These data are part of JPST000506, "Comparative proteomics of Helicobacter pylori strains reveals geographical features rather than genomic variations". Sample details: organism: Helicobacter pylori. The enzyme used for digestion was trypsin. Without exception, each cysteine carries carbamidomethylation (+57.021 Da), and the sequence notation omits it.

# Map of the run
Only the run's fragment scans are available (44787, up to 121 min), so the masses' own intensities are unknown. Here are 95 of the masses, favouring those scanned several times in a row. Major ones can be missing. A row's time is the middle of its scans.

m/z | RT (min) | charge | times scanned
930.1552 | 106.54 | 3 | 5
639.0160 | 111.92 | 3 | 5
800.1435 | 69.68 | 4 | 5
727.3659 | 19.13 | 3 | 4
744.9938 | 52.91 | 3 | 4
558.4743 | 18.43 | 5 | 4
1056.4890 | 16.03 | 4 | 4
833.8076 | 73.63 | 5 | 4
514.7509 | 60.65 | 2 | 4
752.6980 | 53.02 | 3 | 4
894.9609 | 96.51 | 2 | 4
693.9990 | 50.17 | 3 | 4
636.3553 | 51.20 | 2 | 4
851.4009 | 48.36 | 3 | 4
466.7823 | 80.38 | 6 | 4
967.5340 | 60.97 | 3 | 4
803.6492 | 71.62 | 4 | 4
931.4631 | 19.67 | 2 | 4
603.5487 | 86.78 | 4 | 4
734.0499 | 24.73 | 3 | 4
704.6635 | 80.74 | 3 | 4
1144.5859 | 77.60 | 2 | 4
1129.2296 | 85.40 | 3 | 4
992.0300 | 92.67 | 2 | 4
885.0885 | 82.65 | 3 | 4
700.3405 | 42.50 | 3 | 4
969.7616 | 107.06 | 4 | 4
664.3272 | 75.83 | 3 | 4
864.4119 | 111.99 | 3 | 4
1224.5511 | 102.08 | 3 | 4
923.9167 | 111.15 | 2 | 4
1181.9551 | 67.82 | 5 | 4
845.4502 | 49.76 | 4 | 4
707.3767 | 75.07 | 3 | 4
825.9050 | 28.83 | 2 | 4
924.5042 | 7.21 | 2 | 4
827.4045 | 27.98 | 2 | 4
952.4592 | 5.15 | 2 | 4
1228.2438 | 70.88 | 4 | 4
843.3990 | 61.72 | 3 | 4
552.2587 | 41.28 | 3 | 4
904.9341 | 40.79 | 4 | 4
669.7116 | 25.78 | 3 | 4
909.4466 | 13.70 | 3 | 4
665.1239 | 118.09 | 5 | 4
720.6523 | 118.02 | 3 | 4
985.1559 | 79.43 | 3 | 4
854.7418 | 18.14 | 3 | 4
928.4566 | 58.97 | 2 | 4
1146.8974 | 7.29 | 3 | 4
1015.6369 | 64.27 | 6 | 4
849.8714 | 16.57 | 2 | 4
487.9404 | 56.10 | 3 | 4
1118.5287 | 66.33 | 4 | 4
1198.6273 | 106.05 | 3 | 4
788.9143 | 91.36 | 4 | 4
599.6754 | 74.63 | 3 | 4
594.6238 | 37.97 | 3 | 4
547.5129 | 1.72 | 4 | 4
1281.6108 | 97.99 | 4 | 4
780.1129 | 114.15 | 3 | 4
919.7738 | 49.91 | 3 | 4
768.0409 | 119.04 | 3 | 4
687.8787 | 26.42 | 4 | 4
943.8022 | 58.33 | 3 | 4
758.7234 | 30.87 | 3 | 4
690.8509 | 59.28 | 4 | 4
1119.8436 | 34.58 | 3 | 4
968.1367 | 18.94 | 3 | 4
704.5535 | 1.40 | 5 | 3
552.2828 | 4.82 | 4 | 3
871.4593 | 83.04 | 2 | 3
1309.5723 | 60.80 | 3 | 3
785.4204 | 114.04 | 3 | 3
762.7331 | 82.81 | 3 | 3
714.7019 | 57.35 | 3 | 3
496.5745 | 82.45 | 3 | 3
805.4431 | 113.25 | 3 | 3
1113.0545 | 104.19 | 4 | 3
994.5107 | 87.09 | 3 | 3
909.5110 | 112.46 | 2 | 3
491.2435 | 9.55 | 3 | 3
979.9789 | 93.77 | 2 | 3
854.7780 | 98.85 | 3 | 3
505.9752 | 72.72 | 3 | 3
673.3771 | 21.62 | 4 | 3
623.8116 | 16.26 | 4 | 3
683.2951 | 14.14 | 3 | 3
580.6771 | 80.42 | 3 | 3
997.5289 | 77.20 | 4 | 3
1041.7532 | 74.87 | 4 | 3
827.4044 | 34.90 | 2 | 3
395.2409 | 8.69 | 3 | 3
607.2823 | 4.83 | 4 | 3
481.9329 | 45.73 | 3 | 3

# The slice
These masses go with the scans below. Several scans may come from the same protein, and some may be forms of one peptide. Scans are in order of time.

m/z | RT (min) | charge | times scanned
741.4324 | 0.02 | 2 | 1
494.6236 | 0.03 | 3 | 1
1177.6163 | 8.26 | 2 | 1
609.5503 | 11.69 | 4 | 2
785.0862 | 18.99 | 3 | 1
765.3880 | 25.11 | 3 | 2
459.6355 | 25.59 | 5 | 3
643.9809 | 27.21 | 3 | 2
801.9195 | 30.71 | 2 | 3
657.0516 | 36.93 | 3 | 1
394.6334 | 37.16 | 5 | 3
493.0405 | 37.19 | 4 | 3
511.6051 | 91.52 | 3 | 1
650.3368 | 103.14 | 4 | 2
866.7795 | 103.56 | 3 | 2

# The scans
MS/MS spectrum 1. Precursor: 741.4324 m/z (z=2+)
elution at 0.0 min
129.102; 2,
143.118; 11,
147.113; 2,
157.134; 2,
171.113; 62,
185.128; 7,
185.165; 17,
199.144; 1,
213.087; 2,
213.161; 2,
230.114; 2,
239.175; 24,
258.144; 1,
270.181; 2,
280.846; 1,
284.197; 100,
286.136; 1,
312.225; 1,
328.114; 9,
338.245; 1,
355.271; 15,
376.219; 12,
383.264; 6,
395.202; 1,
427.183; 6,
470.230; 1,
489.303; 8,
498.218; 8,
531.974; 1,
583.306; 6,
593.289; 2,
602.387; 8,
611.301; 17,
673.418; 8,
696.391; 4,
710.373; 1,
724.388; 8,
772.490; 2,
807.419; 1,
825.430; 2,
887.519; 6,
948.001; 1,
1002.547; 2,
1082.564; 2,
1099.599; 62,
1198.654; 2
Possible sequences:
* VALVPDDVALITQK	0.60
* VALVPDDVALLTQK	0.40
Annotated peaks (top candidate):
  147.11 y1+
  376.22 y3+
  489.30 y4+
  602.39 y5+
  673.42 y6+
  772.49 y7+
  887.52 y8+
  1002.55 y9+
  1099.60 y10+
  171.11 b2+
  284.20 b3+
  383.26 b4+
  710.37 b7+
  129.10 y1-H2O+
  258.14 y2-NH3+
  1082.56 y10-NH3+
  143.12 a2+
  355.27 a4+
  157.13 int. AL-CO
  185.13 int. AL
  185.17 int. LV-CO
  213.09 int. PD
  213.16 int. LV
  230.11 int. TQ
  328.11 int. PDD
  427.18 int. VPDD
  498.22 int. PDDVA
  611.30 int. PDDVAL

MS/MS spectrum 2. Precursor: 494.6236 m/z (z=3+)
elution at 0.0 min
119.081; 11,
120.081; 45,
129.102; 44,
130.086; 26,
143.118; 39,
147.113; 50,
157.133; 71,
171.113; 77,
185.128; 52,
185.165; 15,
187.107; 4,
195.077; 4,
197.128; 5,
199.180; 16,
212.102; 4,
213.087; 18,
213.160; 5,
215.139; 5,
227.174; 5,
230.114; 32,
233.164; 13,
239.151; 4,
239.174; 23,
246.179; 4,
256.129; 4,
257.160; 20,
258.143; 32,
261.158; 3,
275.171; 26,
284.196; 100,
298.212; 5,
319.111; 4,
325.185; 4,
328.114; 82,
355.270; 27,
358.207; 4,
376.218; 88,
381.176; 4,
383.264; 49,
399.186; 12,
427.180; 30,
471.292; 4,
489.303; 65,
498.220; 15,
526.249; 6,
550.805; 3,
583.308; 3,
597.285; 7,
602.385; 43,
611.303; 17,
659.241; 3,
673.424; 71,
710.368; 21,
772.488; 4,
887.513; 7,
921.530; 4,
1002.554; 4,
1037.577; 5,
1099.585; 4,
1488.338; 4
Possible sequences:
* VALVPDDVALITQK	0.60
* VALVPDDVALLTQK	0.40
Annotated peaks (top candidate):
  147.11 y1+
  275.17 y2+
  376.22 y3+
  489.30 y4+
  602.39 y5+
  673.42 y6+
  772.49 y7+
  887.51 y8+
  1002.55 y9+
  1099.59 y10+
  171.11 b2+
  284.20 b3+
  383.26 b4+
  710.37 b7+
  129.10 y1-H2O+
  130.09 y1-NH3+
  257.16 y2-H2O+
  258.14 y2-NH3+
  358.21 y3-H2O+
  471.29 y4-H2O+
  143.12 a2+
  355.27 a4+
  157.13 int. AL-CO
  185.13 int. AL
  185.17 int. LV-CO
  197.13 int. VP
  199.18 int. LI-CO
  212.10 int. TQ-H2O
  213.09 int. PD
  213.16 int. LV
  215.14 int. IT
  227.17 int. LI
  230.11 int. TQ
  298.21 int. ALI
  328.11 int. PDD
  427.18 int. VPDD
  498.22 int. PDDVA
  611.30 int. PDDVAL

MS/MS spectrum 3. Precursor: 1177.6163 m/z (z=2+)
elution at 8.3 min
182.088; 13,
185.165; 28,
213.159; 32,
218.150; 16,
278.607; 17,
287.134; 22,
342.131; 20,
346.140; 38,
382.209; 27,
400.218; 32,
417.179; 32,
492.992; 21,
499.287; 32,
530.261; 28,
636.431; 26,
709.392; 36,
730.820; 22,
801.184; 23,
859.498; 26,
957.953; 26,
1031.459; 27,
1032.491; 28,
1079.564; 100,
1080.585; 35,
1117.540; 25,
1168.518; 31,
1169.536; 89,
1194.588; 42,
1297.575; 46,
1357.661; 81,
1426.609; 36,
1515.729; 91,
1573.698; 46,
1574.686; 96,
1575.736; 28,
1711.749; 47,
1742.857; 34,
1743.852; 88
Possible sequences:
* IVANTLGGLSAYN[+0.9840]GYITQEGIAK	0.90
Annotated peaks:
  218.15 y2+
  1079.56 y10+
  1194.59 y11+
  1357.66 y12+
  1515.73 y14+
  1742.86 y17+
  213.16 b2+
  499.29 b5+
  709.39 b8-NH3+
  185.17 a2+
  287.13 int. ANT
  400.22 int. ANTL

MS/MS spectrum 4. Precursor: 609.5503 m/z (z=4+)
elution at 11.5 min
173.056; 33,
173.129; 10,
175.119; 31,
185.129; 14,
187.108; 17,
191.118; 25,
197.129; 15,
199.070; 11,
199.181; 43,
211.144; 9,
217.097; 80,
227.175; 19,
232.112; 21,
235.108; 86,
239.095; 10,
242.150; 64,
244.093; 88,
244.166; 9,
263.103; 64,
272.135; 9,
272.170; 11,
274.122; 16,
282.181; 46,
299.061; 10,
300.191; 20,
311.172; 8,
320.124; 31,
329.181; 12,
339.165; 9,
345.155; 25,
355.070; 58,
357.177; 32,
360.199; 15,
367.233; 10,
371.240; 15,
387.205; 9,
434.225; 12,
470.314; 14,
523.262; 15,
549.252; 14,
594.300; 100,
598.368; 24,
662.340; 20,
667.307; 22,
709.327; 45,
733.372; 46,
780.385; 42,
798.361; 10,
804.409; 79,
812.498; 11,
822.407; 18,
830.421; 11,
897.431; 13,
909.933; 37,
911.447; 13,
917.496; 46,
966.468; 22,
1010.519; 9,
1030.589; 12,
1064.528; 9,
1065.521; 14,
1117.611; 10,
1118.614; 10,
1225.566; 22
Possible sequences:
* FDGALICVSHDRELIDAYANR	0.98
Annotated peaks:
  175.12 y1+
  360.20 y3+
  523.26 y4+
  594.30 y5+
  709.33 y6+
  822.41 y7+
  1064.53 y9+
  780.39 y13++
  909.93 y15++
  966.47 y16++
  263.10 b2+
  320.12 b3+
  272.14 y2-NH3+
  235.11 a2+
  242.15 int. GAL
  244.09 int. DGA
  357.18 int. DGAL
  387.21 int. LIC

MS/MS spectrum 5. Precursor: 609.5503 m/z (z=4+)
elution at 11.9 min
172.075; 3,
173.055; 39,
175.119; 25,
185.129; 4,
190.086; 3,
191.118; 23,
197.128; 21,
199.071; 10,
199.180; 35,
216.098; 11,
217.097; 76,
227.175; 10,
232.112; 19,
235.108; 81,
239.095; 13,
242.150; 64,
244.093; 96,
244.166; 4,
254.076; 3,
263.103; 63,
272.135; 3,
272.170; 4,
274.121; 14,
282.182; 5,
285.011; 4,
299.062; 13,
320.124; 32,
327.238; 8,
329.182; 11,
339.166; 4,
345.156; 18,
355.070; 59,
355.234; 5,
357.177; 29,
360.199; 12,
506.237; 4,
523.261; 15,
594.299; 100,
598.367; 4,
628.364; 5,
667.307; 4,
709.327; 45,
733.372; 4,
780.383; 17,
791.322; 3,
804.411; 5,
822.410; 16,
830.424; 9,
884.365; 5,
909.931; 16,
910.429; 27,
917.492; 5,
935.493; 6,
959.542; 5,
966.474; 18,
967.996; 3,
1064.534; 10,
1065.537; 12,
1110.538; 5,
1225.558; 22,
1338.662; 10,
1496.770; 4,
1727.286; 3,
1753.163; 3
Same precursor as scan 4 and at about the same time. Recurring here: that scan's y4+, y5+, y6+, y7+, y9+, y13++, y15++ and y16++.
Possible sequences:
* FDGALICVSHDRELIDAYANR	0.99
Annotated peaks:
  175.12 y1+
  360.20 y3+
  523.26 y4+
  594.30 y5+
  709.33 y6+
  822.41 y7+
  935.49 y8+
  1064.53 y9+
  780.38 y13++
  909.93 y15++
  966.47 y16++
  263.10 b2+
  320.12 b3+
  272.14 y2-NH3+
  506.24 y4-NH3+
  917.49 y8-H2O+
  235.11 a2+
  242.15 int. GAL
  244.09 int. DGA
  355.23 int. GALI
  357.18 int. DGAL
  910.43 y15++ iso1
  1065.54 y9+ iso1

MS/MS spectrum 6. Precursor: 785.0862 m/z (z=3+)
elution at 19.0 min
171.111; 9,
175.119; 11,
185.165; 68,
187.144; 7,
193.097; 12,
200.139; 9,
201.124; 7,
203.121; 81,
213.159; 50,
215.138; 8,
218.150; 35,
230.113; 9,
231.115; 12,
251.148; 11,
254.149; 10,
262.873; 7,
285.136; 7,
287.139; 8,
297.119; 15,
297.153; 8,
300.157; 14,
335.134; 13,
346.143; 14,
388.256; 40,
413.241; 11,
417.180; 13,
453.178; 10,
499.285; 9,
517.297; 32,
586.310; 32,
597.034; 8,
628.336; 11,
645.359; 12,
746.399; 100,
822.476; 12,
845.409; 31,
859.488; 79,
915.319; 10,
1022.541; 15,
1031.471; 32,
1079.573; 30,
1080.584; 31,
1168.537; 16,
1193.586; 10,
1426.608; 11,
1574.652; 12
Compared with scan 3, the neutral mass is about 0.98 Da lighter. The peaks in common include that scan's b2+, b5+, y2+ and y10+.
Possible sequences:
* IVANTLGGLSAYNGYITQEGIAK	0.90
Annotated peaks:
  218.15 y2+
  388.26 y4+
  517.30 y5+
  645.36 y6+
  746.40 y7+
  859.49 y8+
  1022.54 y9+
  1079.57 y10+
  213.16 b2+
  499.29 b5+
  200.14 y2-H2O+
  201.12 y2-NH3+
  822.48 b9-NH3+
  185.17 a2+
  171.11 int. VA
  187.14 int. TL-CO
  215.14 int. TL
  230.11 int. TQ
  300.16 int. EGI
  335.13 int. YNG
  1080.58 y10+ iso1

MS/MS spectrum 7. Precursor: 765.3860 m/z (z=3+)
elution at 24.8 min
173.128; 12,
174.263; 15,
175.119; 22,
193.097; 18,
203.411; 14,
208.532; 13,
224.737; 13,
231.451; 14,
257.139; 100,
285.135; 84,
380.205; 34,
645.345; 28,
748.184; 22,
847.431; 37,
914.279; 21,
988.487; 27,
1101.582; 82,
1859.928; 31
Possible sequences:
* HFLNAVCTHILDLDFHSVR	0.90
Annotated peaks:
  175.12 y1+
  645.35 y5+
  988.49 y8+
  1101.58 y9+
  285.14 b2+
  847.43 y14-H2O++
  380.21 b3-H2O+
  257.14 a2+

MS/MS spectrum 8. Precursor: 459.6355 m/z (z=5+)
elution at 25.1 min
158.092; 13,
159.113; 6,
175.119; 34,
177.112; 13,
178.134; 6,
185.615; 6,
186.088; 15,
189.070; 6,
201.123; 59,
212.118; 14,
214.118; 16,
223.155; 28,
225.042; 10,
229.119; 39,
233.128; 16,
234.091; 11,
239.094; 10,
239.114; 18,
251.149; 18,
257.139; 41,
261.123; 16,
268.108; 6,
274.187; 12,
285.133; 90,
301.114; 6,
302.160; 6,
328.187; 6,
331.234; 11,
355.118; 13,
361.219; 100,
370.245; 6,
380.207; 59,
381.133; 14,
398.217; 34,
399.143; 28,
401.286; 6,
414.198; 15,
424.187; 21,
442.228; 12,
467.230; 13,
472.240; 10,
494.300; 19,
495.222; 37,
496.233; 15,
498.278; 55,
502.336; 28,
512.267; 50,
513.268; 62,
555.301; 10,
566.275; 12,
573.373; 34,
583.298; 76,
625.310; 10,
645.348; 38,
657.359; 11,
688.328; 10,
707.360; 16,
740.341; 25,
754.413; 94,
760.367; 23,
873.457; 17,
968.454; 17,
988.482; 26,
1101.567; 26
The same neutral mass as scan 7, in a different charge state and at about the same time. Recurring here: scan 7's b2+, y1+, y5+, y8+ and y9+.
Possible sequences:
* HFLNAVCTHILDLDFHSVR	0.99
Annotated peaks:
  175.12 y1+
  274.19 y2+
  361.22 y3+
  498.28 y4+
  645.35 y5+
  760.37 y6+
  873.46 y7+
  988.48 y8+
  1101.57 y9+
  285.13 b2+
  398.22 b3+
  512.27 b4+
  583.30 b5+
  158.09 y1-NH3+
  380.21 b3-H2O+
  566.28 b5-NH3+
  257.14 a2+
  555.30 a5+
  186.09 int. NA
  223.16 int. HI-CO
  239.11 int. TH
  251.15 int. HI
  381.13 int. CTH-H2O
  399.14 int. CTH
Further peaks fit a co-eluting peptide: DLVNAIPYYAIK, 3+, precursor 460.59. Ions: b2+ 229.12, b3+ 328.19, y3+ 331.23, b4+ 442.23, y4+ 494.30, b5+ 513.27, y5+ 657.36, y6+ 754.41

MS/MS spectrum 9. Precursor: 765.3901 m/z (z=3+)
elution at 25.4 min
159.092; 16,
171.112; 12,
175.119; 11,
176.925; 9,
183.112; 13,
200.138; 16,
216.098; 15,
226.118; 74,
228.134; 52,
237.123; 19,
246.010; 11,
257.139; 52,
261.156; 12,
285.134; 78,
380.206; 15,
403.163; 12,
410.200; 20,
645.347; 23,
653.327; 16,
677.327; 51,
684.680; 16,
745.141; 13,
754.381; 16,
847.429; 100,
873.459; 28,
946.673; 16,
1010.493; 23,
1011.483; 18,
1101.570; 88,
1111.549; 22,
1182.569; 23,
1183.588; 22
Same neutral mass as scan 8, at another charge and at about the same time. Recurring here: scan 8's b2+, y1+, y5+, y7+ and y9+.
Possible sequences:
* HFLNAVCTHILDLDFHSVR	0.90
Annotated peaks:
  175.12 y1+
  645.35 y5+
  873.46 y7+
  1101.57 y9+
  285.13 b2+
  847.43 y14-H2O++
  380.21 b3-H2O+
  257.14 a2+
  171.11 int. AV
  200.14 int. LN-CO
  228.13 int. LN

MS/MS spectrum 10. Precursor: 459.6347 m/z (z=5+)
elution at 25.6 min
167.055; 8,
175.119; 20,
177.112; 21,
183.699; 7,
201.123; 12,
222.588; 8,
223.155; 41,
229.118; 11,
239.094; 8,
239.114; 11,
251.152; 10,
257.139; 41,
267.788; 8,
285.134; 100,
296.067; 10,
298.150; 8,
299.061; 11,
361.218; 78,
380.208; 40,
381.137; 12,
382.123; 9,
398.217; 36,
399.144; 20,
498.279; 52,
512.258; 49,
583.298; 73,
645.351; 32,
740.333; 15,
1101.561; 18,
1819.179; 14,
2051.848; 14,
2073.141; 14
Same neutral mass as scan 7, in a different charge state. The peaks in common include that scan's b2+, y1+, y5+ and y9+.
Possible sequences:
* HFLNAVCTHILDLDFHSVR	0.99
Annotated peaks:
  175.12 y1+
  361.22 y3+
  498.28 y4+
  645.35 y5+
  1101.56 y9+
  285.13 b2+
  398.22 b3+
  512.26 b4+
  583.30 b5+
  380.21 b3-H2O+
  257.14 a2+
  201.12 int. LD-CO
  223.16 int. HI-CO
  229.12 int. LD
  239.11 int. TH
  251.15 int. HI
  399.14 int. CTH

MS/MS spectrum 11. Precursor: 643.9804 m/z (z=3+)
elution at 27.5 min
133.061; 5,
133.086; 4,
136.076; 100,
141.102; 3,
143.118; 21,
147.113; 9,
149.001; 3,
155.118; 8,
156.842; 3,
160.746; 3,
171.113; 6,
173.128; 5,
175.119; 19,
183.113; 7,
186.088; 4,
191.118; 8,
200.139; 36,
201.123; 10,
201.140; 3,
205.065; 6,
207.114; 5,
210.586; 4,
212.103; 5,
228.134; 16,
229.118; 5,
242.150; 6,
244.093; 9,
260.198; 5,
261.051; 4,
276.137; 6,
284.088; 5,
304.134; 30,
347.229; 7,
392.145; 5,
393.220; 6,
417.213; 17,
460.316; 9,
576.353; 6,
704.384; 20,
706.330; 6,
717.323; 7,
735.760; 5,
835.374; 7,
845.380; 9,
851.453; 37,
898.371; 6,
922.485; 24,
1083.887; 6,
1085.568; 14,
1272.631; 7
Possible sequences:
* M[+15.9949]GVLGQDQYAFEDLSLK	0.99
Annotated peaks:
  147.11 y1+
  260.20 y2+
  347.23 y3+
  460.32 y4+
  704.38 y6+
  851.45 y7+
  922.49 y8+
  1085.57 y9+
  205.07 b2+
  304.13 b3+
  417.21 b4+
  717.32 b7+
  845.38 b8+
  276.14 a3+
  143.12 int. LG-CO
  171.11 int. LG
  173.13 int. LS-CO
  183.11 int. LS-H2O
  186.09 int. GQ
  201.12 int. LS
  229.12 int. DL
  244.09 int. QD
  392.15 int. FED
  136.08 immonium Y

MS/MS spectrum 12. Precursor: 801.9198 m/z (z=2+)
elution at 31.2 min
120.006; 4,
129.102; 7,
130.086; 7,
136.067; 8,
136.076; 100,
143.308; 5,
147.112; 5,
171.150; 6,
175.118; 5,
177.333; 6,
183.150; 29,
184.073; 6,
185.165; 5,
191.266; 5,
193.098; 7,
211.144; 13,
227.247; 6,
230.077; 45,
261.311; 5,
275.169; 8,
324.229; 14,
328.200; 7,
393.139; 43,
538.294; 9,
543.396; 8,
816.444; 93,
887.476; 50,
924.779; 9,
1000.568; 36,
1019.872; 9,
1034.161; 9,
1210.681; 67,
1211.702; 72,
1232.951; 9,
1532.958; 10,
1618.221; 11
Possible sequences:
* NDYPILAPMSVVAGR	0.90
Annotated peaks:
  175.12 y1+
  816.44 y8+
  887.48 y9+
  1000.57 y10+
  1210.68 y12+
  230.08 b2+
  393.14 b3+
  183.15 int. PI-CO
  211.14 int. PI
  324.23 int. PIL
  136.08 immonium Y

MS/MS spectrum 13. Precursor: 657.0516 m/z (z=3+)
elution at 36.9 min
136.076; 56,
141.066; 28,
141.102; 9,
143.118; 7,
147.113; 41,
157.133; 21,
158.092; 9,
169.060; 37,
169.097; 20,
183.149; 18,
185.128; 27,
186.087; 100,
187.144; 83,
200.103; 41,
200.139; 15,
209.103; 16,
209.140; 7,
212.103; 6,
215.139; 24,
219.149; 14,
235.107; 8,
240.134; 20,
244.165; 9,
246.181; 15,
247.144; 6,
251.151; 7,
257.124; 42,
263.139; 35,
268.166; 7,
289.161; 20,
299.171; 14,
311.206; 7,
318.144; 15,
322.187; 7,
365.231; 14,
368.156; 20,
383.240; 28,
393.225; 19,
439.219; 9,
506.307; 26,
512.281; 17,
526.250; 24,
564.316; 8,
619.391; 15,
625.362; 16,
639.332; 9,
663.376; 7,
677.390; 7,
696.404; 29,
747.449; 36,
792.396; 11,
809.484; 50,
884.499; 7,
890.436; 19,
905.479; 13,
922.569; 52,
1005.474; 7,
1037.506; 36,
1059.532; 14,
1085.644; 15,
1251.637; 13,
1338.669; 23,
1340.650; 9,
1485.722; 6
Possible sequences:
* LAAHLIQHYLLALEHVK	0.60
* LAAHLIQHYLLAIEHVK	0.40
Annotated peaks (top candidate):
  147.11 y1+
  246.18 y2+
  383.24 y3+
  512.28 y4+
  625.36 y5+
  696.40 y6+
  809.48 y7+
  922.57 y8+
  1085.64 y9+
  185.13 b2+
  393.23 b4+
  506.31 b5+
  619.39 b6+
  747.45 b7+
  884.50 b8+
  365.23 y3-H2O+
  157.13 a2+
  322.19 int. AHL
  136.08 immonium Y

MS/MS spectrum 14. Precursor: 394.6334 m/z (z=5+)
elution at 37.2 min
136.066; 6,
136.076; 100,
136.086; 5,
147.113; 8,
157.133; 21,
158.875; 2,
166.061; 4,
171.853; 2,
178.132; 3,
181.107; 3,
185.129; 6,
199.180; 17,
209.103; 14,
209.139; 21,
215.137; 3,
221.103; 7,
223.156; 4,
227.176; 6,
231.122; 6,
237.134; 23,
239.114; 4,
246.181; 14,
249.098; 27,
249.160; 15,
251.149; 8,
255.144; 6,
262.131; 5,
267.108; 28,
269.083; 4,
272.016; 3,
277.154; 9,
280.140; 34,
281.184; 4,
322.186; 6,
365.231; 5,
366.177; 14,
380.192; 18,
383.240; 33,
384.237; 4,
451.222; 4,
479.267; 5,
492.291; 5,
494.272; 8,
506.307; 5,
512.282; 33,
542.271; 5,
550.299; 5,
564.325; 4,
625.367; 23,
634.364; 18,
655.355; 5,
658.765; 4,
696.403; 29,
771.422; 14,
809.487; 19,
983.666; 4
Possible sequences:
* LAAHLIQHYLLALEHVK	0.60
* LAAHLIQHYLLAIEHVK	0.40
Annotated peaks (top candidate):
  147.11 y1+
  246.18 y2+
  383.24 y3+
  512.28 y4+
  625.37 y5+
  696.40 y6+
  809.49 y7+
  185.13 b2+
  506.31 b5+
  365.23 y3-H2O+
  494.27 y4-H2O+
  157.13 a2+
  181.11 int. AH-CO
  199.18 int. LI-CO
  209.10 int. AH
  209.14 int. HV-CO
  223.16 int. HL-CO
  227.18 int. LI
  237.13 int. HV
  239.11 int. EH-CO
  249.10 int. EH-H2O
  249.16 int. YL-CO
  251.15 int. HL
  267.11 int. EH
  277.15 int. YL
  280.14 int. AAH
  322.19 int. AHL
  366.18 int. EHV
  380.19 int. LEH
  492.29 int. HLIQ
  542.27 int. IQHY
  136.08 immonium Y

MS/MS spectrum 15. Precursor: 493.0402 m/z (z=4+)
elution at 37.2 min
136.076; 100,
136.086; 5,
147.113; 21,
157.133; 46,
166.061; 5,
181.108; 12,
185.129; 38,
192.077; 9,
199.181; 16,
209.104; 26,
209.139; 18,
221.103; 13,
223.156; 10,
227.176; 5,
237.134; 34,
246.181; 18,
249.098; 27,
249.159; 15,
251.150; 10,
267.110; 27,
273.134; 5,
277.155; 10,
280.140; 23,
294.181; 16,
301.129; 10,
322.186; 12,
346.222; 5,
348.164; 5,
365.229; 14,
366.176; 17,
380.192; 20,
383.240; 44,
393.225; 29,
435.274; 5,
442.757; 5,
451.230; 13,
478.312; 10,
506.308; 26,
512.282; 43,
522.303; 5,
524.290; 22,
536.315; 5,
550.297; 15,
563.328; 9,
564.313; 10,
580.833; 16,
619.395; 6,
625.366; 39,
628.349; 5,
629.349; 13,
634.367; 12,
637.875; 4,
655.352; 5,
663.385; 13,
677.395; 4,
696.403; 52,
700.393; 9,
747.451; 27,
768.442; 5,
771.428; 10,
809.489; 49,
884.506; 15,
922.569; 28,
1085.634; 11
Possible sequences:
* LAAHLIQHYLLALEHVK	0.60
* LAAHLIQHYLLAIEHVK	0.40
Annotated peaks (top candidate):
  147.11 y1+
  246.18 y2+
  383.24 y3+
  512.28 y4+
  625.37 y5+
  696.40 y6+
  809.49 y7+
  922.57 y8+
  1085.63 y9+
  185.13 b2+
  393.23 b4+
  506.31 b5+
  619.40 b6+
  747.45 b7+
  884.51 b8+
  442.76 b8++
  524.29 b9++
  580.83 b10++
  365.23 y3-H2O+
  157.13 a2+
  478.31 a5+
  181.11 int. AH-CO
  199.18 int. LI-CO
  209.10 int. AH
  209.14 int. HV-CO
  223.16 int. HL-CO
  227.18 int. LI
  237.13 int. HV
  249.10 int. EH-H2O
  249.16 int. YL-CO
  251.15 int. HL
  267.11 int. EH
  273.13 int. HY-CO
  277.16 int. YL
  280.14 int. AAH
  301.13 int. HY
  322.19 int. AHL
  348.16 int. EHV-H2O
  366.18 int. EHV
  380.19 int. LEH
  435.27 int. AHLI
  451.23 int. ALEH
  136.08 immonium Y

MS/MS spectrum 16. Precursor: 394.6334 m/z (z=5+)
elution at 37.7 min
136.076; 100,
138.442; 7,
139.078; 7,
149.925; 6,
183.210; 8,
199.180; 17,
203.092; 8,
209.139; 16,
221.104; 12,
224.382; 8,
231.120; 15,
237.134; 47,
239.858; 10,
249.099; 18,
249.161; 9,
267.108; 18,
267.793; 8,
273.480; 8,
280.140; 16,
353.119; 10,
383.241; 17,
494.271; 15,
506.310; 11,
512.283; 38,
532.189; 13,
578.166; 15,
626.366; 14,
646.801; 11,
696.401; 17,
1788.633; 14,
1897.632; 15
Possible sequences:
* LAAHLIQHYLLALEHVK	0.55
* LAAHLIQHYLLAIEHVK	0.35
Annotated peaks (top candidate):
  383.24 y3+
  512.28 y4+
  696.40 y6+
  506.31 b5+
  494.27 y4-H2O+
  280.14 int. AAH
  136.08 immonium Y

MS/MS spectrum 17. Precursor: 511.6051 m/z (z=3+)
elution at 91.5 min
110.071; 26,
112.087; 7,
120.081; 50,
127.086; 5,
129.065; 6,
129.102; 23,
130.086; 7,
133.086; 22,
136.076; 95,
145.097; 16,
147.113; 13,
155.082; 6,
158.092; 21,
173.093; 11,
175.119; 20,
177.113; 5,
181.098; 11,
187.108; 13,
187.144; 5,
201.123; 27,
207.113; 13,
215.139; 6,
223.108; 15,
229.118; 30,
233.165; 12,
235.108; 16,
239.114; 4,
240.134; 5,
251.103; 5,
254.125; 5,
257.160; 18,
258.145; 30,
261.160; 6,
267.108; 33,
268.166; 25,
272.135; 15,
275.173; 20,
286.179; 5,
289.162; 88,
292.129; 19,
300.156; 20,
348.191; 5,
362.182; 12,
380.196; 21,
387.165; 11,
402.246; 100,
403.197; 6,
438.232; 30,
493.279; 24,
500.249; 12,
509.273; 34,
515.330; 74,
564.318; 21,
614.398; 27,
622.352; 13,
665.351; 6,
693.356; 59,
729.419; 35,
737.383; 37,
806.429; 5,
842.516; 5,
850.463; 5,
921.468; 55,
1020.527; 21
Possible sequences:
* ATLFSYLDLAYQK	0.99
Annotated peaks:
  147.11 y1+
  275.17 y2+
  438.23 y3+
  509.27 y4+
  622.35 y5+
  737.38 y6+
  850.46 y7+
  173.09 b2+
  286.18 b3+
  129.10 y1-H2O+
  130.09 y1-NH3+
  257.16 y2-H2O+
  258.15 y2-NH3+
  155.08 b2-H2O+
  268.17 b3-H2O+
  145.10 a2+
  300.16 int. DLA
  348.19 int. LFS
  120.08 immonium F
  136.08 immonium Y

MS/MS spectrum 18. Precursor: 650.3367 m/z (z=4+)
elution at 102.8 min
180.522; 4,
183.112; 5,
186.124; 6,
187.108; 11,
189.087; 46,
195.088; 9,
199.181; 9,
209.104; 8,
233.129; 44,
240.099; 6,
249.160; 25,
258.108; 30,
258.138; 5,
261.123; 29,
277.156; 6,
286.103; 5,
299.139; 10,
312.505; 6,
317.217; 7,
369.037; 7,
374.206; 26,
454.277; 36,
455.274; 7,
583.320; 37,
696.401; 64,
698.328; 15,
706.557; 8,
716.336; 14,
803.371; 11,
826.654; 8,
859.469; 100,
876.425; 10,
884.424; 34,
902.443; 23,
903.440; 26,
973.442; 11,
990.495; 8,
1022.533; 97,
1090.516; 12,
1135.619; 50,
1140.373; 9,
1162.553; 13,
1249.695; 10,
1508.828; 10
Possible sequences:
* TSSVAYSHASVPYLLYYLEHGLK	0.90
Annotated peaks:
  317.22 y3+
  454.28 y4+
  583.32 y5+
  696.40 y6+
  859.47 y7+
  1022.53 y8+
  1135.62 y9+
  1508.83 y12+
  189.09 b2+
  1090.52 b11+
  258.11 b3-H2O+
  973.44 b10-H2O+
  187.11 int. SV
  195.09 int. HG
  209.10 int. HA
  233.13 int. PY-CO
  249.16 int. YL-CO
  261.12 int. PY
  277.16 int. YL
  374.21 int. PYL

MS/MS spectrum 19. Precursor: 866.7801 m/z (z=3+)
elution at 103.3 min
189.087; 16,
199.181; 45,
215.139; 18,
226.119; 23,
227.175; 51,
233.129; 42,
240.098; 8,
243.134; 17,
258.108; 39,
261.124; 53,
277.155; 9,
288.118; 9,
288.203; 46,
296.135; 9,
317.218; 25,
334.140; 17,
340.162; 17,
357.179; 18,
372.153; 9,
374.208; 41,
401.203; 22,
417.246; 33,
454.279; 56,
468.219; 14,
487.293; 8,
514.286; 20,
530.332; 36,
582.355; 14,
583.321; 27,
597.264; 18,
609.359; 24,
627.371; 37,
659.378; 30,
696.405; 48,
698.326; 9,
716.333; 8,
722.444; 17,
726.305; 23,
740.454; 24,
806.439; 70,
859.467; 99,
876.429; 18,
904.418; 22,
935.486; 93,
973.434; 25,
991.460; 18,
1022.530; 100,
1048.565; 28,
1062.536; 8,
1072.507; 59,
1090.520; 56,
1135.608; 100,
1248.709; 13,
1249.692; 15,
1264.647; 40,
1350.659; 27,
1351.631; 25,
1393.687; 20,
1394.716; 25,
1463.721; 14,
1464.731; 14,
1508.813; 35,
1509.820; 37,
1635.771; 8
Same neutral mass as scan 18, in a different charge state and at about the same time. Shared peaks include scan 18's y3+, y4+, y5+, y6+, y7+, y8+, y9+ and y12+.
Possible sequences:
* TSSVAYSHASVPYLLYYLEHGLK	0.99
Annotated peaks:
  317.22 y3+
  454.28 y4+
  583.32 y5+
  696.41 y6+
  859.47 y7+
  1022.53 y8+
  1135.61 y9+
  1248.71 y10+
  1508.81 y12+
  189.09 b2+
  904.42 b9+
  991.46 b10+
  1090.52 b11+
  1463.72 b14+
  258.11 b3-H2O+
  357.18 b4-H2O+
  973.43 b10-H2O+
  1072.51 b11-H2O+
  199.18 int. LL-CO
  215.14 int. LE-CO
  227.18 int. LL
  233.13 int. PY-CO
  243.13 int. LE
  261.12 int. PY
  277.16 int. YL
  296.14 int. SHA
  374.21 int. PYL
  487.29 int. PYLL
  1464.73 b14+ iso1
  1509.82 y12+ iso1

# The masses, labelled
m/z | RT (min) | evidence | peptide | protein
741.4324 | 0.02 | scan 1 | VALVPDDVALITQK (I or L uncertain) | Alanine dehydrogenase 1 (A0A7K1NZG6)
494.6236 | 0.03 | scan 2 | VALVPDDVALITQK (I or L uncertain) | Alanine dehydrogenase 1 (A0A7K1NZG6)
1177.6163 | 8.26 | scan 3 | IVANTLGGLSAYN[+0.9840]GYITQEGIAK | Alanine dehydrogenase 1 (A0A7K1NZG6)
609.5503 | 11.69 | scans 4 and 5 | FDGALICVSHDRELIDAYANR | Probable ATP-binding protein YbiT (A0AAE7AQJ0)
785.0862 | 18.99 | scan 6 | IVANTLGGLSAYNGYITQEGIAK | Alanine dehydrogenase 1 (A0A7K1NZG6)
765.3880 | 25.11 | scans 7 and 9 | HFLNAVCTHILDLDFHSVR | Probable ATP-binding protein YbiT (A0AAE7AQJ0)
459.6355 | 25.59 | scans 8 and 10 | HFLNAVCTHILDLDFHSVR | Probable ATP-binding protein YbiT (A0AAE7AQJ0)
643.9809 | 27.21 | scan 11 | M[+15.9949]GVLGQDQYAFEDLSLK | Probable ATP-binding protein YbiT (A0AAE7AQJ0)
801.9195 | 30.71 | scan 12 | NDYPILAPMSVVAGR | Alanine dehydrogenase 1 (A0A7K1NZG6)
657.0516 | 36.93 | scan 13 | LAAHLIQHYLLALEHVK (I or L uncertain) | Alanine dehydrogenase 1 (A0A7K1NZG6)
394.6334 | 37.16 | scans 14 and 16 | LAAHLIQHYLLALEHVK (I or L uncertain) | Alanine dehydrogenase 1 (A0A7K1NZG6)
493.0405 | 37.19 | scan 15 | LAAHLIQHYLLALEHVK (I or L uncertain) | Alanine dehydrogenase 1 (A0A7K1NZG6)
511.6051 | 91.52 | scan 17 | ATLFSYLDLAYQK | Alanine dehydrogenase 1 (A0A7K1NZG6)
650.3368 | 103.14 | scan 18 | TSSVAYSHASVPYLLYYLEHGLK | Alanine dehydrogenase 1 (A0A7K1NZG6)
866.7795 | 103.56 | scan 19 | TSSVAYSHASVPYLLYYLEHGLK | Alanine dehydrogenase 1 (A0A7K1NZG6)

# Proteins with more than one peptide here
- Scans 1, 2, 3, 6, 12, 13, 14, 15, 16, 17, 18 and 19: 6 peptides of Alanine dehydrogenase 1 (F7218_02770, A0A7K1NZG6). These scans cover residues 16-29, 87-99, 123-154, 311-333 and 342-364 of its 380 residues.
- Scans 4, 5, 7, 8, 9, 10 and 11: 3 peptides of Probable ATP-binding protein YbiT (HK440_03320, A0AAE7AQJ0). These scans cover residues 66-82, 215-233 and 485-505 of its 533 residues.